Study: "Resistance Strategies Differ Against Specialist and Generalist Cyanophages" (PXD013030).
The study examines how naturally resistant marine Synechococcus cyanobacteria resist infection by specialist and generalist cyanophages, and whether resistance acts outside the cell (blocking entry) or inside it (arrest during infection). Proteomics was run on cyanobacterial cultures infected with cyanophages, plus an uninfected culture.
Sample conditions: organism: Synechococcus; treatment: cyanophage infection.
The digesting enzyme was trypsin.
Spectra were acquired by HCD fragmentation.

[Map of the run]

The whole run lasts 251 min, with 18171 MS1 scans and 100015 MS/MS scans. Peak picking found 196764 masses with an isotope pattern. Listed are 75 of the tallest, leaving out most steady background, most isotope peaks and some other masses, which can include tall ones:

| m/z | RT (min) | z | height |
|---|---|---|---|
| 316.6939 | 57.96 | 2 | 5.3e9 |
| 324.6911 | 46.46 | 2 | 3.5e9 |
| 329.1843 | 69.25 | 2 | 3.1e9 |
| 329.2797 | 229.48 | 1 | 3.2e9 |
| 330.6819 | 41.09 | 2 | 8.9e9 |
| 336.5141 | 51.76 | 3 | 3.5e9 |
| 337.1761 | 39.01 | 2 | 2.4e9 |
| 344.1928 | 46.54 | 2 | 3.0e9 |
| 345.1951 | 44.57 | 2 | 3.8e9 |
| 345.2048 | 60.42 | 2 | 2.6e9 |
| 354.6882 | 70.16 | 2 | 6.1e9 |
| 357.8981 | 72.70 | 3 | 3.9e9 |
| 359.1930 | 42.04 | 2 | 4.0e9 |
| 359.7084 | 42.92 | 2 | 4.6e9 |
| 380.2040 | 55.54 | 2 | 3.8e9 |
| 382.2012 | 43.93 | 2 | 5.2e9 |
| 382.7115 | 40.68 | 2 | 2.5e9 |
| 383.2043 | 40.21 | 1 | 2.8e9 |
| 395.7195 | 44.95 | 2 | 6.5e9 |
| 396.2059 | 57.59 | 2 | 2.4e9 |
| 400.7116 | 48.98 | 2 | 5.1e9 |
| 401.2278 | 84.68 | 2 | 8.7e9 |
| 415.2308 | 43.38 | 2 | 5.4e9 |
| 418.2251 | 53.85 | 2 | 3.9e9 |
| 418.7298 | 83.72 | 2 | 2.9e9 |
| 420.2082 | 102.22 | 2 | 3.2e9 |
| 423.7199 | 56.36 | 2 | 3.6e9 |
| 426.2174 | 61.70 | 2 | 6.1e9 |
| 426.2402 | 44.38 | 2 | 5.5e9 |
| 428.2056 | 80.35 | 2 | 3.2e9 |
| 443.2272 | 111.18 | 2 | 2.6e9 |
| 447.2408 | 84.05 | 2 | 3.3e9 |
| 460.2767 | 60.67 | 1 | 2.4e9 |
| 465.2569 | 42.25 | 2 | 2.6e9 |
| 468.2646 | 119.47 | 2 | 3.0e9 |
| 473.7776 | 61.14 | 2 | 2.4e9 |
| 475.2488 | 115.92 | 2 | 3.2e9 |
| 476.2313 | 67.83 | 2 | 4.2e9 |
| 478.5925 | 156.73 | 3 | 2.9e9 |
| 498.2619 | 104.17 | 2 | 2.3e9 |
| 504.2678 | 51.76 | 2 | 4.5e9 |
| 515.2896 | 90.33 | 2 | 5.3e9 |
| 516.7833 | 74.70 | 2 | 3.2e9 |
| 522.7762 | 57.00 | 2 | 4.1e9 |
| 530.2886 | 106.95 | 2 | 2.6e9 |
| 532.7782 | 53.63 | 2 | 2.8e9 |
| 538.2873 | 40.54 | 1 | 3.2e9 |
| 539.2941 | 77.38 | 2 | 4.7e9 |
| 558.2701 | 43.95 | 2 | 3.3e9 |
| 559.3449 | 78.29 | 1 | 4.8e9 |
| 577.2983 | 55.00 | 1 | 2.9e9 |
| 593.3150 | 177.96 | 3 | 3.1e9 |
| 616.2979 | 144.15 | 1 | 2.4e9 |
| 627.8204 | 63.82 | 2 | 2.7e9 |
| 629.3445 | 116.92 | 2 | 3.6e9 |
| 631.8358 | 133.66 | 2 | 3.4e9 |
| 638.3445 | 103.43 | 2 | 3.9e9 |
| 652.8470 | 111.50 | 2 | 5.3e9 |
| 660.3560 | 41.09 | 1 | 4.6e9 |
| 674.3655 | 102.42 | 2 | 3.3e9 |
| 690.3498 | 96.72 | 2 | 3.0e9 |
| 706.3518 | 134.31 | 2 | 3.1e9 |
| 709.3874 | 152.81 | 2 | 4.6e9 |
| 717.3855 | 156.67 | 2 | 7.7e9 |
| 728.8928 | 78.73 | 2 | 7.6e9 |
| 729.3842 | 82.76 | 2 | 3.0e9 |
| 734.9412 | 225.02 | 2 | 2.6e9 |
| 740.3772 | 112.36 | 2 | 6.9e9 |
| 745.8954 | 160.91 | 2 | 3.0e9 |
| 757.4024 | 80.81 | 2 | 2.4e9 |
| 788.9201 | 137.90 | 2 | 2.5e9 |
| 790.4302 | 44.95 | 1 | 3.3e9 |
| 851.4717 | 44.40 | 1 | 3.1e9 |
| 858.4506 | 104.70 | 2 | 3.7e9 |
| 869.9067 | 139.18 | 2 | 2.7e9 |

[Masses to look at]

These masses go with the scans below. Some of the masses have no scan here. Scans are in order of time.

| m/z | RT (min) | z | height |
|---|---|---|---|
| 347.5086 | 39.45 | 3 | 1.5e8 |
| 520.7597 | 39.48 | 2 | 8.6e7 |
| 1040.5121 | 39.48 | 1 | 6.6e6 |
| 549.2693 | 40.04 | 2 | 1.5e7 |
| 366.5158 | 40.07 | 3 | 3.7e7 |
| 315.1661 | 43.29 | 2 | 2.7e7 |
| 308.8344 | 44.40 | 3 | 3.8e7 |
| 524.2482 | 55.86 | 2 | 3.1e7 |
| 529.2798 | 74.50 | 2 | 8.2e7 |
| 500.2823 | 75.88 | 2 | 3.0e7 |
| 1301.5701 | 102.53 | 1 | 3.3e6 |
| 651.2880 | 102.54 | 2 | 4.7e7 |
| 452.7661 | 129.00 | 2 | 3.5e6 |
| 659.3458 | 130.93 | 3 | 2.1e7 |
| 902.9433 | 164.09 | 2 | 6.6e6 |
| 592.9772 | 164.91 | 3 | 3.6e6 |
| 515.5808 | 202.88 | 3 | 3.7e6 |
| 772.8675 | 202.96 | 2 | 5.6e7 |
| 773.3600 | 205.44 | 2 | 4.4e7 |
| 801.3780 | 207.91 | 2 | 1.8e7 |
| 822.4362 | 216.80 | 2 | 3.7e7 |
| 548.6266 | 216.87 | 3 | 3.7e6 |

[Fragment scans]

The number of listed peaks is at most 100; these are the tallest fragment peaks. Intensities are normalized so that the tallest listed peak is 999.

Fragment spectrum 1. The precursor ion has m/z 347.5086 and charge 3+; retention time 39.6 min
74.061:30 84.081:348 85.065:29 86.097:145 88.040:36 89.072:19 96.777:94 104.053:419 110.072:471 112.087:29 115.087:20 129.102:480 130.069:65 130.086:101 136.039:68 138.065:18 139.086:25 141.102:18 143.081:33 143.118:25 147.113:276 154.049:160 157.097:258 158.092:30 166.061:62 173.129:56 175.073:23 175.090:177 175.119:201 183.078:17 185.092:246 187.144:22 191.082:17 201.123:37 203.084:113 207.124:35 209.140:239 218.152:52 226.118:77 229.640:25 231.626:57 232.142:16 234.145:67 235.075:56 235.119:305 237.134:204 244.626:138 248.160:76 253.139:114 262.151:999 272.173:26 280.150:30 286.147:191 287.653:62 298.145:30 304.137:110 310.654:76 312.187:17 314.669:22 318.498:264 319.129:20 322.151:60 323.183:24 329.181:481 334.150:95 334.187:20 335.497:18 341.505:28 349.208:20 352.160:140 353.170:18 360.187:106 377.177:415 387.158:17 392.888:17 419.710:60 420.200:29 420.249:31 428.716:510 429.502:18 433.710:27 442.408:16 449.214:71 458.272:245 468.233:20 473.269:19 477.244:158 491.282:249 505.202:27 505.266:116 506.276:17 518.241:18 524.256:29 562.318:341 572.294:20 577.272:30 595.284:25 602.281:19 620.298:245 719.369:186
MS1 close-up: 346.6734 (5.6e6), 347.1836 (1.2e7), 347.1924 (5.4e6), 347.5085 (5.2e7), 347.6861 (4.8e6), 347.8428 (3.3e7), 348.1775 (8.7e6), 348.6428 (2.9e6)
Labelled peaks:
175.119,y1 +R
262.151,y2 +S
377.177,y3 +D
253.139,y4²⁺ +K
620.298,y5 +D
310.654,y5²⁺
719.369,y6 +V
360.187,y6²⁺
428.716,y7²⁺ +H
286.147,y7³⁺
477.244,y8²⁺ +P
318.498,y8³⁺
185.092,b2 +SP
322.151,b3 +H
158.092,y1-NH3
244.626,y4-NH3²⁺
419.710,y7-H2O²⁺
420.200,y7-NH3²⁺
468.233,y8-H2O²⁺
304.137,b3-H2O
157.097,a2
341.505,p-H2O³⁺
207.124,int. PH-CO
209.140,int. HV-CO
235.119,int. PH
237.134,int. HV
334.187,int. PHV
352.160,int. HVD
449.214,int. PHVD
84.081,imm(K-NH3)
88.040,imm(D)
110.072,imm(H)
112.087,imm(R-NH3)
ID: SPHVDKDSR, very high, 99%

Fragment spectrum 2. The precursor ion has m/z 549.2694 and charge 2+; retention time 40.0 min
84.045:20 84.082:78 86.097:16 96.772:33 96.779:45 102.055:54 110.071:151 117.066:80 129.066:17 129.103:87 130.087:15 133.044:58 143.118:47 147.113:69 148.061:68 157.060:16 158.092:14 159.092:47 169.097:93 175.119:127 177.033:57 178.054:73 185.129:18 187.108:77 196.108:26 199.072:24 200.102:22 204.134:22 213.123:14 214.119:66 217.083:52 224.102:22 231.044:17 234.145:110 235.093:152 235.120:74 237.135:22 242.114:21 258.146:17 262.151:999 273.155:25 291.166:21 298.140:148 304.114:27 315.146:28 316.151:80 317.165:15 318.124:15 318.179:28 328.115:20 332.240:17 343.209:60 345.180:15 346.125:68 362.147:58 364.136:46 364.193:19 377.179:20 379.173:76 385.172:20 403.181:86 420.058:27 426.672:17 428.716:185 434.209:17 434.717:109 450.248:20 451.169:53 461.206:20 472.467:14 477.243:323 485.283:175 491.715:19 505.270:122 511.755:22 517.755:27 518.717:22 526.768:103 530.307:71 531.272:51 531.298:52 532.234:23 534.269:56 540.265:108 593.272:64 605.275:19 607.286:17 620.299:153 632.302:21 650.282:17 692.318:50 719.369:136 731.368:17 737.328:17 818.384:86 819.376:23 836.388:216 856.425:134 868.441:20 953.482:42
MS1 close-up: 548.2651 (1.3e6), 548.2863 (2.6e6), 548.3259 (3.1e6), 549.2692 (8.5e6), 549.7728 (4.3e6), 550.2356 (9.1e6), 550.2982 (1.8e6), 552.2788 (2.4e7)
Against scan 1, the neutral mass is about 57.02 Da heavier. The peaks in common include that scan's y1, y2, y3, y5, y6, y7²⁺ and y8²⁺. Shifted by that mass: that scan's b2 to 242.114, b3 to 379.173.
Labelled peaks:
175.119,y1 +R
262.151,y2 +S
377.179,y3 +D
505.270,y4 +K
620.299,y5 +D
719.369,y6 +V
856.425,y7 +H
428.716,y7²⁺
953.482,y8 +P
477.243,y8²⁺
242.114,b2 +(+57.02)-SP
379.173,b3 +H
593.272,b5 +VD
836.388,b7 +KD
158.092,y1-NH3
224.102,b2-H2O
818.384,b7-H2O
117.066,a1
214.119,a2
540.265,p-H2O²⁺
235.120,int. PH
237.135,int. HV
84.082,imm(K-NH3)
110.071,imm(H)
ID: (+57.02)-SPHVDKDSR, high, 90%

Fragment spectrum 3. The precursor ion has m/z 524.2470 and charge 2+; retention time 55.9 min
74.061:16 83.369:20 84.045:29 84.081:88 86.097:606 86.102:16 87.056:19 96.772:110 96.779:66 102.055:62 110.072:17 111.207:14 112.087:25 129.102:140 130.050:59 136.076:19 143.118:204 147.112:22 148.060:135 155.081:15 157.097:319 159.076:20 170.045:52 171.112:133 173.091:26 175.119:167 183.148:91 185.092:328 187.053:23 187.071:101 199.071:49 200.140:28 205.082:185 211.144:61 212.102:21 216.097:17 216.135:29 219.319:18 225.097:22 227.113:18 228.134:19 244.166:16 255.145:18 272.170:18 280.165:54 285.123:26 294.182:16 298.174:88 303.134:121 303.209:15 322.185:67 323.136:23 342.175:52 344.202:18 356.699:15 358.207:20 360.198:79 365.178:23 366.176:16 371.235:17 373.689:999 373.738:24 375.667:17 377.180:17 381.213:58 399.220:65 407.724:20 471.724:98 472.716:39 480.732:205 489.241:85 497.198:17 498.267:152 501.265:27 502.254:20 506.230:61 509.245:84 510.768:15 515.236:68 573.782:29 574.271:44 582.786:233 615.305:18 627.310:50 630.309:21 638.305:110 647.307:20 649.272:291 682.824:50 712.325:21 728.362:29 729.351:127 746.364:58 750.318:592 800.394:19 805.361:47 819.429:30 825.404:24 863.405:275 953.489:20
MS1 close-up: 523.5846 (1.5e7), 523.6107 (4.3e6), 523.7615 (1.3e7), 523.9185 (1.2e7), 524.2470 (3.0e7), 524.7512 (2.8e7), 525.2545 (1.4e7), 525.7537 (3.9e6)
Labelled peaks:
175.119,y1 +R
360.198,y3 +AN
489.241,y4 +E
649.272,y5 +C(+57.02)
750.318,y6 +T
375.667,y6²⁺
863.405,y7 +L
480.732,y8²⁺ +P
185.092,b2 +SP
298.174,b3 +L
399.220,b4 +T
471.724,y8-H2O²⁺
280.165,b3-H2O
381.213,b4-H2O
157.097,a2
515.236,p-H2O²⁺
183.148,int. PL-CO
211.144,int. PL
74.061,imm(T)
84.045,imm(E-H2O)
86.097,imm(L/I)
87.056,imm(N)
102.055,imm(E)
112.087,imm(R-NH3)
ID: SPLTC(+57.02)EANR, very high, 99%

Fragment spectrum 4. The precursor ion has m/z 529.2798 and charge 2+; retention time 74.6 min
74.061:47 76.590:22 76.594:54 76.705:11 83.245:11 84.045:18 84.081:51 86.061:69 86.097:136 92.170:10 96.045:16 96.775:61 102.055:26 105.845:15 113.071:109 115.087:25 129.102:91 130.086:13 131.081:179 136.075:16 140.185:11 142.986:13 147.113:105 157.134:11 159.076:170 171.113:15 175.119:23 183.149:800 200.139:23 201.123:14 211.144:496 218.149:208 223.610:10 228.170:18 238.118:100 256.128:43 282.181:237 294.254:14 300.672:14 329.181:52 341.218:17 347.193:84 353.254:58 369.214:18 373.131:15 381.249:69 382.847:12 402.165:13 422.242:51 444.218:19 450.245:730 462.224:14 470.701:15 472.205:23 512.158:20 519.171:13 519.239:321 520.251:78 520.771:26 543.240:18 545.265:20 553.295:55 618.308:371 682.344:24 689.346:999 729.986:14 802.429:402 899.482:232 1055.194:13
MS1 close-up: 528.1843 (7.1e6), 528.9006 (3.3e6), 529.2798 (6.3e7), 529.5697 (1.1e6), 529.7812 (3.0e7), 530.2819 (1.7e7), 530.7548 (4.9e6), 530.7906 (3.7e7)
Labelled peaks:
147.113,y1 +K
218.149,y2 +A
347.193,y3 +E
519.239,y5 +GD
618.308,y6 +V
689.346,y7 +A
802.429,y8 +L
899.482,y9 +P
450.245,y9²⁺
159.076,b2 +GT
256.128,b3 +P
369.214,b4 +L
129.102,y1-H2O
130.086,y1-NH3
200.139,y2-H2O
201.123,y2-NH3
329.181,y3-H2O
238.118,b3-H2O
422.242,b5-H2O
131.081,a2
341.218,a4
520.771,p-NH3²⁺
171.113,int. AV
183.149,int. PL-CO
211.144,int. PL
282.181,int. PLA
381.249,int. PLAV
553.295,int. PLAVGD
74.061,imm(T)
84.045,imm(E-H2O)
84.081,imm(K-NH3)
86.097,imm(L/I)
102.055,imm(E)
ID: GTPLAVGDEAK, very high, 99%

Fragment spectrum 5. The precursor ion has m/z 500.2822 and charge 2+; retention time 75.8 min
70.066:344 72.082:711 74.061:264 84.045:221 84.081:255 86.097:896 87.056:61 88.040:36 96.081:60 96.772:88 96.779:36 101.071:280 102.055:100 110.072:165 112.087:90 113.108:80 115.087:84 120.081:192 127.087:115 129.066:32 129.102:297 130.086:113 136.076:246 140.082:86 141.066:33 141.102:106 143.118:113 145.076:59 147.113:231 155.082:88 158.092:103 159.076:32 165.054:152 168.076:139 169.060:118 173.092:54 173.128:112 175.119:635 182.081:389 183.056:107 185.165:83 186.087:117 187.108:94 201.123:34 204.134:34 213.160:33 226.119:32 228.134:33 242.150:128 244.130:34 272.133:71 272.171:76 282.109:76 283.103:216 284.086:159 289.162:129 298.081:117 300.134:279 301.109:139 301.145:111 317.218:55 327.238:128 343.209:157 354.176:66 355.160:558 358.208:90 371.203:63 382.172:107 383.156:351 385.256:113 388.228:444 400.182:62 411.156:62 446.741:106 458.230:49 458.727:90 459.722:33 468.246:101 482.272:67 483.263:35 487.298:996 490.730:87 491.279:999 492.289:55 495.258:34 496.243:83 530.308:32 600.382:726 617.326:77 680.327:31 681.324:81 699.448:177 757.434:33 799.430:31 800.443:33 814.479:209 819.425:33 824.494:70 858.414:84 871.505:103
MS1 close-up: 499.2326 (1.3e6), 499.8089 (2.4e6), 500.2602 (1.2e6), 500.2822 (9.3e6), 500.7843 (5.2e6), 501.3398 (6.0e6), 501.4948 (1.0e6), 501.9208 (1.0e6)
Labelled peaks:
175.119,y1 +R
289.162,y2 +N
388.228,y3 +V
487.298,y4 +V
600.382,y5 +I
699.448,y6 +V
814.479,y7 +D
871.505,y8 +G
186.087,b2 +QG
400.182,b4 +DV
272.133,y2-NH3
371.203,y3-NH3
168.076,b2-H2O
169.060,b2-NH3
283.103,b3-H2O
284.086,b3-NH3
382.172,b4-H2O
383.156,b4-NH3
495.258,b5-H2O
496.243,b5-NH3
101.071,a1
158.092,a2
491.279,p-H2O²⁺
185.165,int. VI-CO
213.160,int. VI
72.082,imm(V)
84.045,imm(Q-NH3)
86.097,imm(L/I)
87.056,imm(N)
88.040,imm(D)
112.087,imm(R-NH3)
ID: QGDVIVVNR, very high, 99%

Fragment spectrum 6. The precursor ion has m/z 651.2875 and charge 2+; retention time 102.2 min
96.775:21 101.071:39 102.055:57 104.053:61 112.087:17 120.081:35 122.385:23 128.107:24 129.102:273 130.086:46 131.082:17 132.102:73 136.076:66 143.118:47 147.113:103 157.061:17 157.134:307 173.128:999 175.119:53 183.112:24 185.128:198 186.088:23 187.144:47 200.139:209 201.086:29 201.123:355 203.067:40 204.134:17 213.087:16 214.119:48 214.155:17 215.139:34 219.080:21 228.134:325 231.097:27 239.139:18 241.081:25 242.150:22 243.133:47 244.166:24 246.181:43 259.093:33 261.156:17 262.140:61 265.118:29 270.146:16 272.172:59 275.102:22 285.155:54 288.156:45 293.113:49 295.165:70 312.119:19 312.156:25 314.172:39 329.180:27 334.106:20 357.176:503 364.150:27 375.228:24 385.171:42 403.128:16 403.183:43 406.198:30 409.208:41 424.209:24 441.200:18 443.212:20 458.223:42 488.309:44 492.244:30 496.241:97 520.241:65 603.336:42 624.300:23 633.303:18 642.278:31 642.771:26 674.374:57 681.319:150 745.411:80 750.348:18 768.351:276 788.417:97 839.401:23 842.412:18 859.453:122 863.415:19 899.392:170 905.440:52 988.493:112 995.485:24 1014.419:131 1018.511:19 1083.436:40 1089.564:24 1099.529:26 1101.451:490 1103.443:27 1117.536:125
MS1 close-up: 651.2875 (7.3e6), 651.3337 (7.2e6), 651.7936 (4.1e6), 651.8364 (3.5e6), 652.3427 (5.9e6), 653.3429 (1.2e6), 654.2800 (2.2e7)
Labelled peaks:
147.113,y1 +K
262.140,y2 +D
409.208,y3 +F
496.241,y4 +S
624.300,y5 +Q
681.319,y6 +G
768.351,y7 +S
899.392,y8 +M
1014.419,y9 +D
1101.451,y10 +S
201.123,b2 +SL
288.156,b3 +S
403.183,b4 +D
129.102,y1-H2O
130.086,y1-NH3
750.348,y7-H2O
441.200,y8-H2O²⁺
1083.436,y10-H2O
183.112,b2-H2O
270.146,b3-H2O
385.171,b4-H2O
173.128,a2
642.278,p-H2O²⁺
642.771,p-NH3²⁺
186.088,int. GQ
203.067,int. SD
219.080,int. MS
334.106,int. SDM
101.071,imm(Q)
104.053,imm(M)
120.081,imm(F)
ID: SLSDMSGQSFDK, very high, 99%

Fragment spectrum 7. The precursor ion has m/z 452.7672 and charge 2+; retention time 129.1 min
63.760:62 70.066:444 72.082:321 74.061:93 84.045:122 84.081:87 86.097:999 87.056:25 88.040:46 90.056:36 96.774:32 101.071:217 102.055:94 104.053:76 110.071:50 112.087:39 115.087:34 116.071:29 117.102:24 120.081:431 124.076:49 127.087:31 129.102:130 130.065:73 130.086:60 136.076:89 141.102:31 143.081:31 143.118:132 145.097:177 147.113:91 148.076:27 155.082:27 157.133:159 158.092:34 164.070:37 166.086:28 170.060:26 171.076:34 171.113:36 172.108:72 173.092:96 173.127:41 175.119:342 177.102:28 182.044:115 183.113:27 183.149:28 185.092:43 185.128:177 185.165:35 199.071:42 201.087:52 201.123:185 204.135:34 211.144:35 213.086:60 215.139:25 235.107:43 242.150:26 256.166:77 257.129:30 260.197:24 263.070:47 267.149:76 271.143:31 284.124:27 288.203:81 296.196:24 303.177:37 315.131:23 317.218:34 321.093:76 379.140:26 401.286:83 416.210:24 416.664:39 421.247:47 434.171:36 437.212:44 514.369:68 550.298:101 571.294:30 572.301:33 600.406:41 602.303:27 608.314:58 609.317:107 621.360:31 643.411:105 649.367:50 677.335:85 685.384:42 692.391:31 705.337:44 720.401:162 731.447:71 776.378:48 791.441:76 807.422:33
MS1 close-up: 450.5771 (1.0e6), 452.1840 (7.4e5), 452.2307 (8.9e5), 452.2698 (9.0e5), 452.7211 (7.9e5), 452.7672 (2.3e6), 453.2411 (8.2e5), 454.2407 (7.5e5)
Labelled peaks:
175.119,y1 +R
437.212,y3 +FD
550.298,y4 +L
649.367,y5 +V
720.401,y6 +A
791.441,y7 +A
185.128,b2 +IA
256.166,b3 +A
158.092,y1-NH3
157.133,a2
242.150,int. AAV
72.082,imm(V)
86.097,imm(L/I)
88.040,imm(D)
112.087,imm(R-NH3)
120.081,imm(F)
ID: IAAVLFDR, very high, 99%

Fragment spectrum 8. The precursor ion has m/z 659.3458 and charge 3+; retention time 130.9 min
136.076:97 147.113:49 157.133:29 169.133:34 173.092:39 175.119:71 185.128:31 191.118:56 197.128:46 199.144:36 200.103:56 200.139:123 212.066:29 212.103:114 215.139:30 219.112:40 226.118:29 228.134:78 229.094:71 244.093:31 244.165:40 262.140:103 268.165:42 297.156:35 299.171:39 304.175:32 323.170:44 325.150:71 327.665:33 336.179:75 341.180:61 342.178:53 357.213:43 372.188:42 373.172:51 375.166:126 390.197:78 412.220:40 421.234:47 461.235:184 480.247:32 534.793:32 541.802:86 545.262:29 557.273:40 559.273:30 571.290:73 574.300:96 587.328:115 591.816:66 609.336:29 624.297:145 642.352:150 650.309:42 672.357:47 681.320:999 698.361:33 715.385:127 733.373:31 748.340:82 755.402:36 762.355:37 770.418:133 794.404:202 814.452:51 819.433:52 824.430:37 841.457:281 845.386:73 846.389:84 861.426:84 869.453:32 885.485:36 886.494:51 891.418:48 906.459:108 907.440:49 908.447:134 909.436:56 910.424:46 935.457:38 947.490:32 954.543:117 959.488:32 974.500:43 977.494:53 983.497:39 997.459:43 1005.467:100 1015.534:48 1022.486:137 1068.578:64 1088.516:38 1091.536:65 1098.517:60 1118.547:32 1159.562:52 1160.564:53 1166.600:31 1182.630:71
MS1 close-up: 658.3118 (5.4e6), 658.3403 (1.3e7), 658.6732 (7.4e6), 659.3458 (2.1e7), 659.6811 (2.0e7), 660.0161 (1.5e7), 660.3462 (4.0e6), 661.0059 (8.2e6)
Labelled peaks:
147.113,y1 +K
262.140,y2 +D
390.197,y3 +Q
461.235,y4 +A
624.297,y5 +Y
681.320,y6 +G
794.404,y7 +L
908.447,y8 +N
1022.486,y9 +N
200.139,b2 +AK
574.300,b5 +PNY
336.179,b6²⁺ +P
770.418,b7 +V
841.457,b8 +A
421.234,b8²⁺
954.543,b9 +L
1068.578,b10 +N
534.793,b10²⁺
1182.630,b11 +N
591.816,b11²⁺
372.188,y3-H2O
373.172,y3-NH3
891.418,y8-NH3
1005.467,y9-NH3
1118.547,y10-NH3
557.273,b5-NH3
327.665,b6-NH3²⁺
824.430,b8-NH3
906.459,b17-H2O²⁺
157.133,int. AL-CO
169.133,int. PV-CO
185.128,int. AL
197.128,int. PV
200.103,int. AQ
212.103,int. PN
228.134,int. LN
229.094,int. NN
244.093,int. QD
268.165,int. PVA
299.171,int. ALN
342.178,int. LNN
375.166,int. PNY
571.290,int. PNYPV
609.336,int. PVALNN
136.076,imm(Y)
ID: AKPNYPVALNNLGYAQDK, very high, 99%

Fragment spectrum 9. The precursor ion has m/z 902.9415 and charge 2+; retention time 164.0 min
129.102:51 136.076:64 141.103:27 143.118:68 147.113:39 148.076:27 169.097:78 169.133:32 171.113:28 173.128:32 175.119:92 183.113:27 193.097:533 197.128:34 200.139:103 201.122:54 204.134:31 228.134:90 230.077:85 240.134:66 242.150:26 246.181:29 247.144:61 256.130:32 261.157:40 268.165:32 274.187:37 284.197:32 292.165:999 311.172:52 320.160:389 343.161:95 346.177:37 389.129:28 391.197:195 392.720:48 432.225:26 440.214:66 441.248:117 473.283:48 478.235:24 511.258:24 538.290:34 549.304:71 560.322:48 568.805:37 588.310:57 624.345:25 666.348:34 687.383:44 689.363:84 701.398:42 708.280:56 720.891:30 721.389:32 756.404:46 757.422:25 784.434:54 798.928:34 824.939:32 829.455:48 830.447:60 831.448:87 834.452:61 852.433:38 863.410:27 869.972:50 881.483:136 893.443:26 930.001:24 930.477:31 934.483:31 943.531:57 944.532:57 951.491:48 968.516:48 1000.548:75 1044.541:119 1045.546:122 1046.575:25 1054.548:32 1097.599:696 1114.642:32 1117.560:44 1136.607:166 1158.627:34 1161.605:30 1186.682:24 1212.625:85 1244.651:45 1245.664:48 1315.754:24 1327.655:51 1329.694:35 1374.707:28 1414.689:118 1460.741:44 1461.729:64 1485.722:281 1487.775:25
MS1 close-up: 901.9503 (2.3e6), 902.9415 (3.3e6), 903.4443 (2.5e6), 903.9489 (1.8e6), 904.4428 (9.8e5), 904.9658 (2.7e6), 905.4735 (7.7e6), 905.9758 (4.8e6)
Labelled peaks:
147.113,y1 +K
246.181,y2 +V
560.322,y4 +QW
689.363,y5 +E
1000.548,y8 +PTI
1097.599,y9 +P
549.304,y9²⁺
1212.625,y10 +D
1327.655,y11 +D
1414.689,y12 +S
1485.722,y13 +A
320.160,b2 +(+57.02)-YV
391.197,b3 +A
478.235,b4 +S
708.280,b6 +DD
129.102,y1-H2O
784.434,y6-H2O
193.097,a1
292.165,a2
143.118,int. VA-CO
171.113,int. VA
389.129,int. ASDD
538.290,int. PPTIE
666.348,int. PPTIEQ
136.076,imm(Y)
ID: (+57.02)-YVASDDPPTIEQWVK, moderate, 70% or anything else, very low, 30%

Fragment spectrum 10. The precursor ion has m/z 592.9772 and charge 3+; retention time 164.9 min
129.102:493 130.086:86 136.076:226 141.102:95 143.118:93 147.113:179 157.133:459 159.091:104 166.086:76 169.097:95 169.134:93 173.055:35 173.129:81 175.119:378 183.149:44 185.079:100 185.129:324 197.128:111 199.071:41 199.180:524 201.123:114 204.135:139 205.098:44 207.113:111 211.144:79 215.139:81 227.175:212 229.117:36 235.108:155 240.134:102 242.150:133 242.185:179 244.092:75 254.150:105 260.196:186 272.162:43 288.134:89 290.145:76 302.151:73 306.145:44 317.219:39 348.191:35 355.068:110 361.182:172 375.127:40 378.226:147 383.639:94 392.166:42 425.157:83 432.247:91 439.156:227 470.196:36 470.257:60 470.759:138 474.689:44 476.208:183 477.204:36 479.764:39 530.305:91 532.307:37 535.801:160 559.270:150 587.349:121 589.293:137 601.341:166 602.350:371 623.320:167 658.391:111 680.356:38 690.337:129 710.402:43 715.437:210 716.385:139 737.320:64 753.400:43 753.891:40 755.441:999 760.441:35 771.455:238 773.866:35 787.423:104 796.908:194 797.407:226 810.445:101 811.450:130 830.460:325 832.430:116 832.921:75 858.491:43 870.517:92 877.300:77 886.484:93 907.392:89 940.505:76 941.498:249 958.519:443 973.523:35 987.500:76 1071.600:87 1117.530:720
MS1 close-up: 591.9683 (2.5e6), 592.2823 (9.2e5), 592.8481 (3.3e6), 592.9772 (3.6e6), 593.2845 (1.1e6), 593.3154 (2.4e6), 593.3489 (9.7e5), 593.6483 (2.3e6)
Labelled peaks:
175.119,y1 +R
290.145,y2 +D
361.182,y3 +A
476.208,y4 +D
589.293,y5 +L
690.337,y6 +T
907.392,y8 +GC(+57.02)
1117.530,y10 +PL
559.270,y10²⁺
623.320,y11²⁺ +K
753.400,y13²⁺ +FL
796.908,y14²⁺ +S
832.430,y15²⁺ +A
185.129,b2 +LA
272.162,b3 +S
532.307,b5 +FL
254.150,b3-H2O
157.133,a2
288.134,int. ASF-H2O
306.145,int. ASF
348.191,int. SFL
797.407,y14²⁺ isotope
ID: LASFLKPLGC(+57.02)TLDADR, high, 90%

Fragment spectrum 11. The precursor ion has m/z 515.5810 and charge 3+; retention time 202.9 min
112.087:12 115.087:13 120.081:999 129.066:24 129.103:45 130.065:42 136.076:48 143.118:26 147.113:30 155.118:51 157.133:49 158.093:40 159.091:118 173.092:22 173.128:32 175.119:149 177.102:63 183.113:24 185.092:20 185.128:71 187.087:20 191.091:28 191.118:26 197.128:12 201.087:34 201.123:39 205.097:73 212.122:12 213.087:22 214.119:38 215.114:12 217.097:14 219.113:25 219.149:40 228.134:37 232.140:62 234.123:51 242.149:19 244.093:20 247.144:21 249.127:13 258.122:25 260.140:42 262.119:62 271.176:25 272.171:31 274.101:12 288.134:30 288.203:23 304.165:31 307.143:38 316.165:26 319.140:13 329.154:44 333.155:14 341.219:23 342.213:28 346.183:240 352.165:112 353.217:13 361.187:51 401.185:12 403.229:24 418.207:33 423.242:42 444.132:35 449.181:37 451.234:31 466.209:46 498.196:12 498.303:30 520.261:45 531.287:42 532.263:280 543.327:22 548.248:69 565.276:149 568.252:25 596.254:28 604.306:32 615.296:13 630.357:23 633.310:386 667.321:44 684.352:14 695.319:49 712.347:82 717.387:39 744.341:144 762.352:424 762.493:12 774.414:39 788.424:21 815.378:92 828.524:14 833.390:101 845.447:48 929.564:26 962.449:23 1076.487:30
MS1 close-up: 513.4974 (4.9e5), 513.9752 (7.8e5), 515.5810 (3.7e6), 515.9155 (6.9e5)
Labelled peaks:
175.119,y1 +R
232.140,y2 +G
346.183,y3 +N
532.263,y4 +W
633.310,y5 +T
762.352,y6 +E
833.390,y7 +A
205.097,b2 +FG
352.165,b3 +F
451.234,b4 +V
565.276,b5 +N
712.347,b6 +F
158.093,y1-NH3
215.114,y2-NH3
329.154,y3-NH3
258.122,y4-NH3²⁺
615.296,y5-H2O
744.341,y6-H2O
815.378,y7-H2O
962.449,y8-H2O
1076.487,y9-H2O
187.087,b2-H2O
548.248,b5-NH3
695.319,b6-NH3
177.102,a2
423.242,a4
684.352,a6
173.092,int. AE-CO
191.118,int. FA-CO
201.087,int. AE
214.119,int. VN
219.113,int. FA
219.149,int. FV-CO
234.123,int. NF-CO
247.144,int. FV
260.140,int. TW-CO
262.119,int. NF
288.134,int. TW
304.165,int. GFV
333.155,int. NFA
361.187,int. FVN
418.207,int. GFVN
112.087,imm(R-NH3)
120.081,imm(F)
159.091,imm(W)
ID: FGFVNFAETWNGR, very high, 99%

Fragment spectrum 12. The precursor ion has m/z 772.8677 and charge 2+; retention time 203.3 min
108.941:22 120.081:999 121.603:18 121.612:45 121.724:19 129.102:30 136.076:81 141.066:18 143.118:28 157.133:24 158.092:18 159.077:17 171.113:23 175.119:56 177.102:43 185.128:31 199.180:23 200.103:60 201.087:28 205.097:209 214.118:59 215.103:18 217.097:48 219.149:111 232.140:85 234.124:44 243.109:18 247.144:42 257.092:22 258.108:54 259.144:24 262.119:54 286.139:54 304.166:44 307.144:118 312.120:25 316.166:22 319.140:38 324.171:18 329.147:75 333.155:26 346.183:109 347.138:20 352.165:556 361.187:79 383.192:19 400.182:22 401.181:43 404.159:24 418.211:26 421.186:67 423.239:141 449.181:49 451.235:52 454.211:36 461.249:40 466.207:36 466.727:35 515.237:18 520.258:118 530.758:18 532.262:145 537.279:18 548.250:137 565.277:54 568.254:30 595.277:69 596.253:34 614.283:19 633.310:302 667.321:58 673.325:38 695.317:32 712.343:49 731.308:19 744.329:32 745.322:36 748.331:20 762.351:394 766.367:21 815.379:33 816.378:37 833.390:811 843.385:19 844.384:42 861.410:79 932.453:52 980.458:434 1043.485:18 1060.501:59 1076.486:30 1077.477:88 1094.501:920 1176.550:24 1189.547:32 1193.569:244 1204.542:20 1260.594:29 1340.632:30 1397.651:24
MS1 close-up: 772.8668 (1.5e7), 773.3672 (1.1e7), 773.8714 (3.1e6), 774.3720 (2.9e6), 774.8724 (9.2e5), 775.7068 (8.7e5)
Same neutral mass as scan 11, at another charge and at about the same time. The peaks in common include that scan's b6, y1, y2, y3, y4, y5, y6 and y7.
Labelled peaks:
175.119,y1 +R
232.140,y2 +G
346.183,y3 +N
532.262,y4 +W
633.310,y5 +T
762.351,y6 +E
833.390,y7 +A
980.458,y8 +F
1094.501,y9 +N
1193.569,y10 +V
1340.632,y11 +F
1397.651,y12 +G
205.097,b2 +FG
352.165,b3 +F
451.235,b4 +V
565.277,b5 +N
712.343,b6 +F
158.092,y1-NH3
515.237,y4-NH3
745.322,y6-NH3
815.379,y7-H2O
1076.486,y9-H2O
1077.477,y9-NH3
1176.550,y10-NH3
548.250,b5-NH3
695.317,b6-NH3
177.102,a2
324.171,a3
423.239,a4
537.279,a5
201.087,int. AE
214.118,int. VN
219.149,int. FV-CO
234.124,int. NF-CO
247.144,int. FV
262.119,int. NF
304.166,int. GFV
333.155,int. NFA
361.187,int. FVN
418.211,int. GFVN
120.081,imm(F)
ID: FGFVNFAETWNGR, very high, 99%

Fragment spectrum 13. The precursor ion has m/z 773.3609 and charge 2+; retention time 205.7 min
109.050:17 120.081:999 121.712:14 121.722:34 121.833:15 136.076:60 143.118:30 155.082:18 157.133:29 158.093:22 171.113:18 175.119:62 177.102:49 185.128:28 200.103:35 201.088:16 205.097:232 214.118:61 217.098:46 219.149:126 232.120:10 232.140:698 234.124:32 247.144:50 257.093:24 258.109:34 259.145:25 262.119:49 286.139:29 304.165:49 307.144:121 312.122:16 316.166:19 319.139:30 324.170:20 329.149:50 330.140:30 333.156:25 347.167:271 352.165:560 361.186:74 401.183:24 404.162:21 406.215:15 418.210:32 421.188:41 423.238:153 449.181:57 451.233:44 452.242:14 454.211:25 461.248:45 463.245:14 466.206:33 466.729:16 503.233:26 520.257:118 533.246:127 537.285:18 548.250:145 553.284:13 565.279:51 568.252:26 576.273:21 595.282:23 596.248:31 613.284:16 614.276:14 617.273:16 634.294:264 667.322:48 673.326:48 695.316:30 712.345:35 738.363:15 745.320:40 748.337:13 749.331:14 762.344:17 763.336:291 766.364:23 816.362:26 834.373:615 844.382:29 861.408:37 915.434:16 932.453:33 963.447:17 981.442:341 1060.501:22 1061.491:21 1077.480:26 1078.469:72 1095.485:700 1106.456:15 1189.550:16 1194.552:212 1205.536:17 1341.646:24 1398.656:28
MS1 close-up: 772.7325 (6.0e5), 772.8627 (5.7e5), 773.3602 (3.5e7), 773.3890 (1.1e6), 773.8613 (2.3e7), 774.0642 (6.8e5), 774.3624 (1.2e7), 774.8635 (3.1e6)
Against scan 11, this peptide measures about 0.99 Da heavier. Shared peaks include scan 11's b2, b3, b4, b5, b6, y1 and y2. Shifted by that mass: scan 11's y3 to 347.167, y4 to 533.246, y5 to 634.294, y6 to 763.336, y7 to 834.373.
Labelled peaks:
175.119,y1 +R
232.140,y2 +G
347.167,y3 +N(+0.98)
533.246,y4 +W
634.294,y5 +T
763.336,y6 +E
834.373,y7 +A
981.442,y8 +F
1095.485,y9 +N
548.250,y9²⁺
1194.552,y10 +V
205.097,b2 +FG
352.165,b3 +F
451.233,b4 +V
565.279,b5 +N
712.345,b6 +F
158.093,y1-NH3
330.140,y3-NH3
617.273,y5-NH3
745.320,y6-H2O
816.362,y7-H2O
1077.480,y9-H2O
695.316,b6-NH3
177.102,a2
324.170,a3
423.238,a4
537.285,a5
201.088,int. AE
214.118,int. VN
219.149,int. FV-CO
234.124,int. NF-CO
247.144,int. FV
262.119,int. NF
304.165,int. GFV
333.156,int. NFA
361.186,int. FVN
418.210,int. GFVN
120.081,imm(F)
ID: FGFVNFAETWN(+0.98)GR, very high, 99%

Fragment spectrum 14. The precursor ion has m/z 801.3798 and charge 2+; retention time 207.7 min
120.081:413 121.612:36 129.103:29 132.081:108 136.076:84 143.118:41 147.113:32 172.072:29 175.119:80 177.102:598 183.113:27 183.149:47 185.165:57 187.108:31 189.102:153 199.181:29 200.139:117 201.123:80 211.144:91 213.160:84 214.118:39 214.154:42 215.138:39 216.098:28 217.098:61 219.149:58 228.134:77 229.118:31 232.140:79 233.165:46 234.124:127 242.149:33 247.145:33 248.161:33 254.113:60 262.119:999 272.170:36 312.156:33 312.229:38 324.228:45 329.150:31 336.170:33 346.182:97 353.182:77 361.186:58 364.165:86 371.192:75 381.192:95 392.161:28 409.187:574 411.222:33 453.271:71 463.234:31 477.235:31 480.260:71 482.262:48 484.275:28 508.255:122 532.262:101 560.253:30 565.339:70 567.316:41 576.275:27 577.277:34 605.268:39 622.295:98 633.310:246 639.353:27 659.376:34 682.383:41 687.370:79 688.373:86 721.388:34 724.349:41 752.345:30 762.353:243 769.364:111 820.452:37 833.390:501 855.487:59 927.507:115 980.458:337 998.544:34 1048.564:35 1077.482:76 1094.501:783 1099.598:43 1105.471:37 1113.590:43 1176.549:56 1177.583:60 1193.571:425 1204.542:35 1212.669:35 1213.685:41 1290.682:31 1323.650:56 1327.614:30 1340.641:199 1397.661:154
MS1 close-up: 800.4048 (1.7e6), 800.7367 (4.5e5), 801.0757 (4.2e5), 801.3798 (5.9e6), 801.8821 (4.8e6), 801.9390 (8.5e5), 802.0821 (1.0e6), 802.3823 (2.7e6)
Compared with scan 11, the neutral mass is about 57.02 Da heavier. Recurring here: that scan's y1, y2, y3, y4, y5, y6 and y7. Shifted by that mass: scan 11's b2 to 262.119, b3 to 409.187, b4 to 508.255, b5 to 622.295, b6 to 769.364.
Labelled peaks:
175.119,y1 +R
232.140,y2 +G
346.182,y3 +N
532.262,y4 +W
633.310,y5 +T
762.353,y6 +E
833.390,y7 +A
980.458,y8 +F
1094.501,y9 +N
1193.571,y10 +V
1340.641,y11 +F
1397.661,y12 +G
262.119,b2 +(+57.02)-FG
409.187,b3 +F
508.255,b4 +V
622.295,b5 +N
769.364,b6 +F
1077.482,y9-NH3
1176.549,y10-NH3
605.268,b5-NH3
752.345,b6-NH3
177.102,a1
234.124,a2
381.192,a3
480.260,a4
172.072,int. NG
214.118,int. VN
219.149,int. FV-CO
247.145,int. FV
361.186,int. FVN
120.081,imm(F)
ID: (+57.02)-FGFVNFAETWNGR, high, 85% or anything else, very low, 15%

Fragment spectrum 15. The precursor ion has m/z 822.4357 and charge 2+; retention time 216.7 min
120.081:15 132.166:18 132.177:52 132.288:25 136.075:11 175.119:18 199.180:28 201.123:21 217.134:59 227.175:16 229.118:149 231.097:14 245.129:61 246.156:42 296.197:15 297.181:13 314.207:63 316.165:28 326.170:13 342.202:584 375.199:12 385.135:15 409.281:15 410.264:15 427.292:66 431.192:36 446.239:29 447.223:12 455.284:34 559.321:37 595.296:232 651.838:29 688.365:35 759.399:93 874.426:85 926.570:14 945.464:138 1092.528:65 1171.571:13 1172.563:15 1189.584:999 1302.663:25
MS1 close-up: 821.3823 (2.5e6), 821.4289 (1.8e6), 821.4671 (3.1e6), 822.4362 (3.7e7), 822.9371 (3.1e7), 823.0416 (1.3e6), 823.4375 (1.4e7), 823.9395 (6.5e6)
Labelled peaks:
175.119,y1 +R
246.156,y2 +A
375.199,y3 +E
446.239,y4 +A
559.321,y5 +L
688.365,y6 +E
759.399,y7 +A
874.426,y8 +D
945.464,y9 +A
1092.528,y10 +F
1189.584,y11 +P
595.296,y11²⁺
1302.663,y12 +L
651.838,y12²⁺
229.118,b2 +LD
342.202,b3 +L
455.284,b4 +L
1171.571,y11-H2O
1172.563,y11-NH3
201.123,a2
314.207,a3
427.292,a4
199.180,int. LL-CO
217.134,int. PF-CO
227.175,int. LL
245.129,int. PF
316.165,int. PFA
431.192,int. PFAD
120.081,imm(F)
ID: LDLLPFADAELAEAR, very high, 99%

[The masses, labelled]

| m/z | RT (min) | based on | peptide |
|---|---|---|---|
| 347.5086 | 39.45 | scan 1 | SPHVDKDSR |
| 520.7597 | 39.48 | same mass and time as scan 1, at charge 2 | SPHVDKDSR |
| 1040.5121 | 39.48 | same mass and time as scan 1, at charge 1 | SPHVDKDSR |
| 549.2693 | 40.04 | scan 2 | (+57.02)-SPHVDKDSR |
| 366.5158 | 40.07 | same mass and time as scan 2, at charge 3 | (+57.02)-SPHVDKDSR |
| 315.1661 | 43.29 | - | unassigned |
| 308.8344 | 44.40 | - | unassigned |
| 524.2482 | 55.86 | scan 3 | SPLTC(+57.02)EANR |
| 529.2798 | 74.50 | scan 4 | GTPLAVGDEAK |
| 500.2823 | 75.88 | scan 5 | QGDVIVVNR |
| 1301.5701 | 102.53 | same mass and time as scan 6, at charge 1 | SLSDMSGQSFDK |
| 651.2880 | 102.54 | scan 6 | SLSDMSGQSFDK |
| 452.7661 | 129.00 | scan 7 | IAAVLFDR |
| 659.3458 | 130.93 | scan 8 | AKPNYPVALNNLGYAQDK |
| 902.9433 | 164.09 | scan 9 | (+57.02)-YVASDDPPTIEQWVK (uncertain) |
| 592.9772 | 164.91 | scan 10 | LASFLKPLGC(+57.02)TLDADR |
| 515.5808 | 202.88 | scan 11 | FGFVNFAETWNGR |
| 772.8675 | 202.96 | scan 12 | FGFVNFAETWNGR |
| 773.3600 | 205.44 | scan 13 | FGFVNFAETWN(+0.98)GR |
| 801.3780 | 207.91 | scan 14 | (+57.02)-FGFVNFAETWNGR |
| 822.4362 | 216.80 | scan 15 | LDLLPFADAELAEAR |
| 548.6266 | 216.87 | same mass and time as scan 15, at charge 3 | LDLLPFADAELAEAR |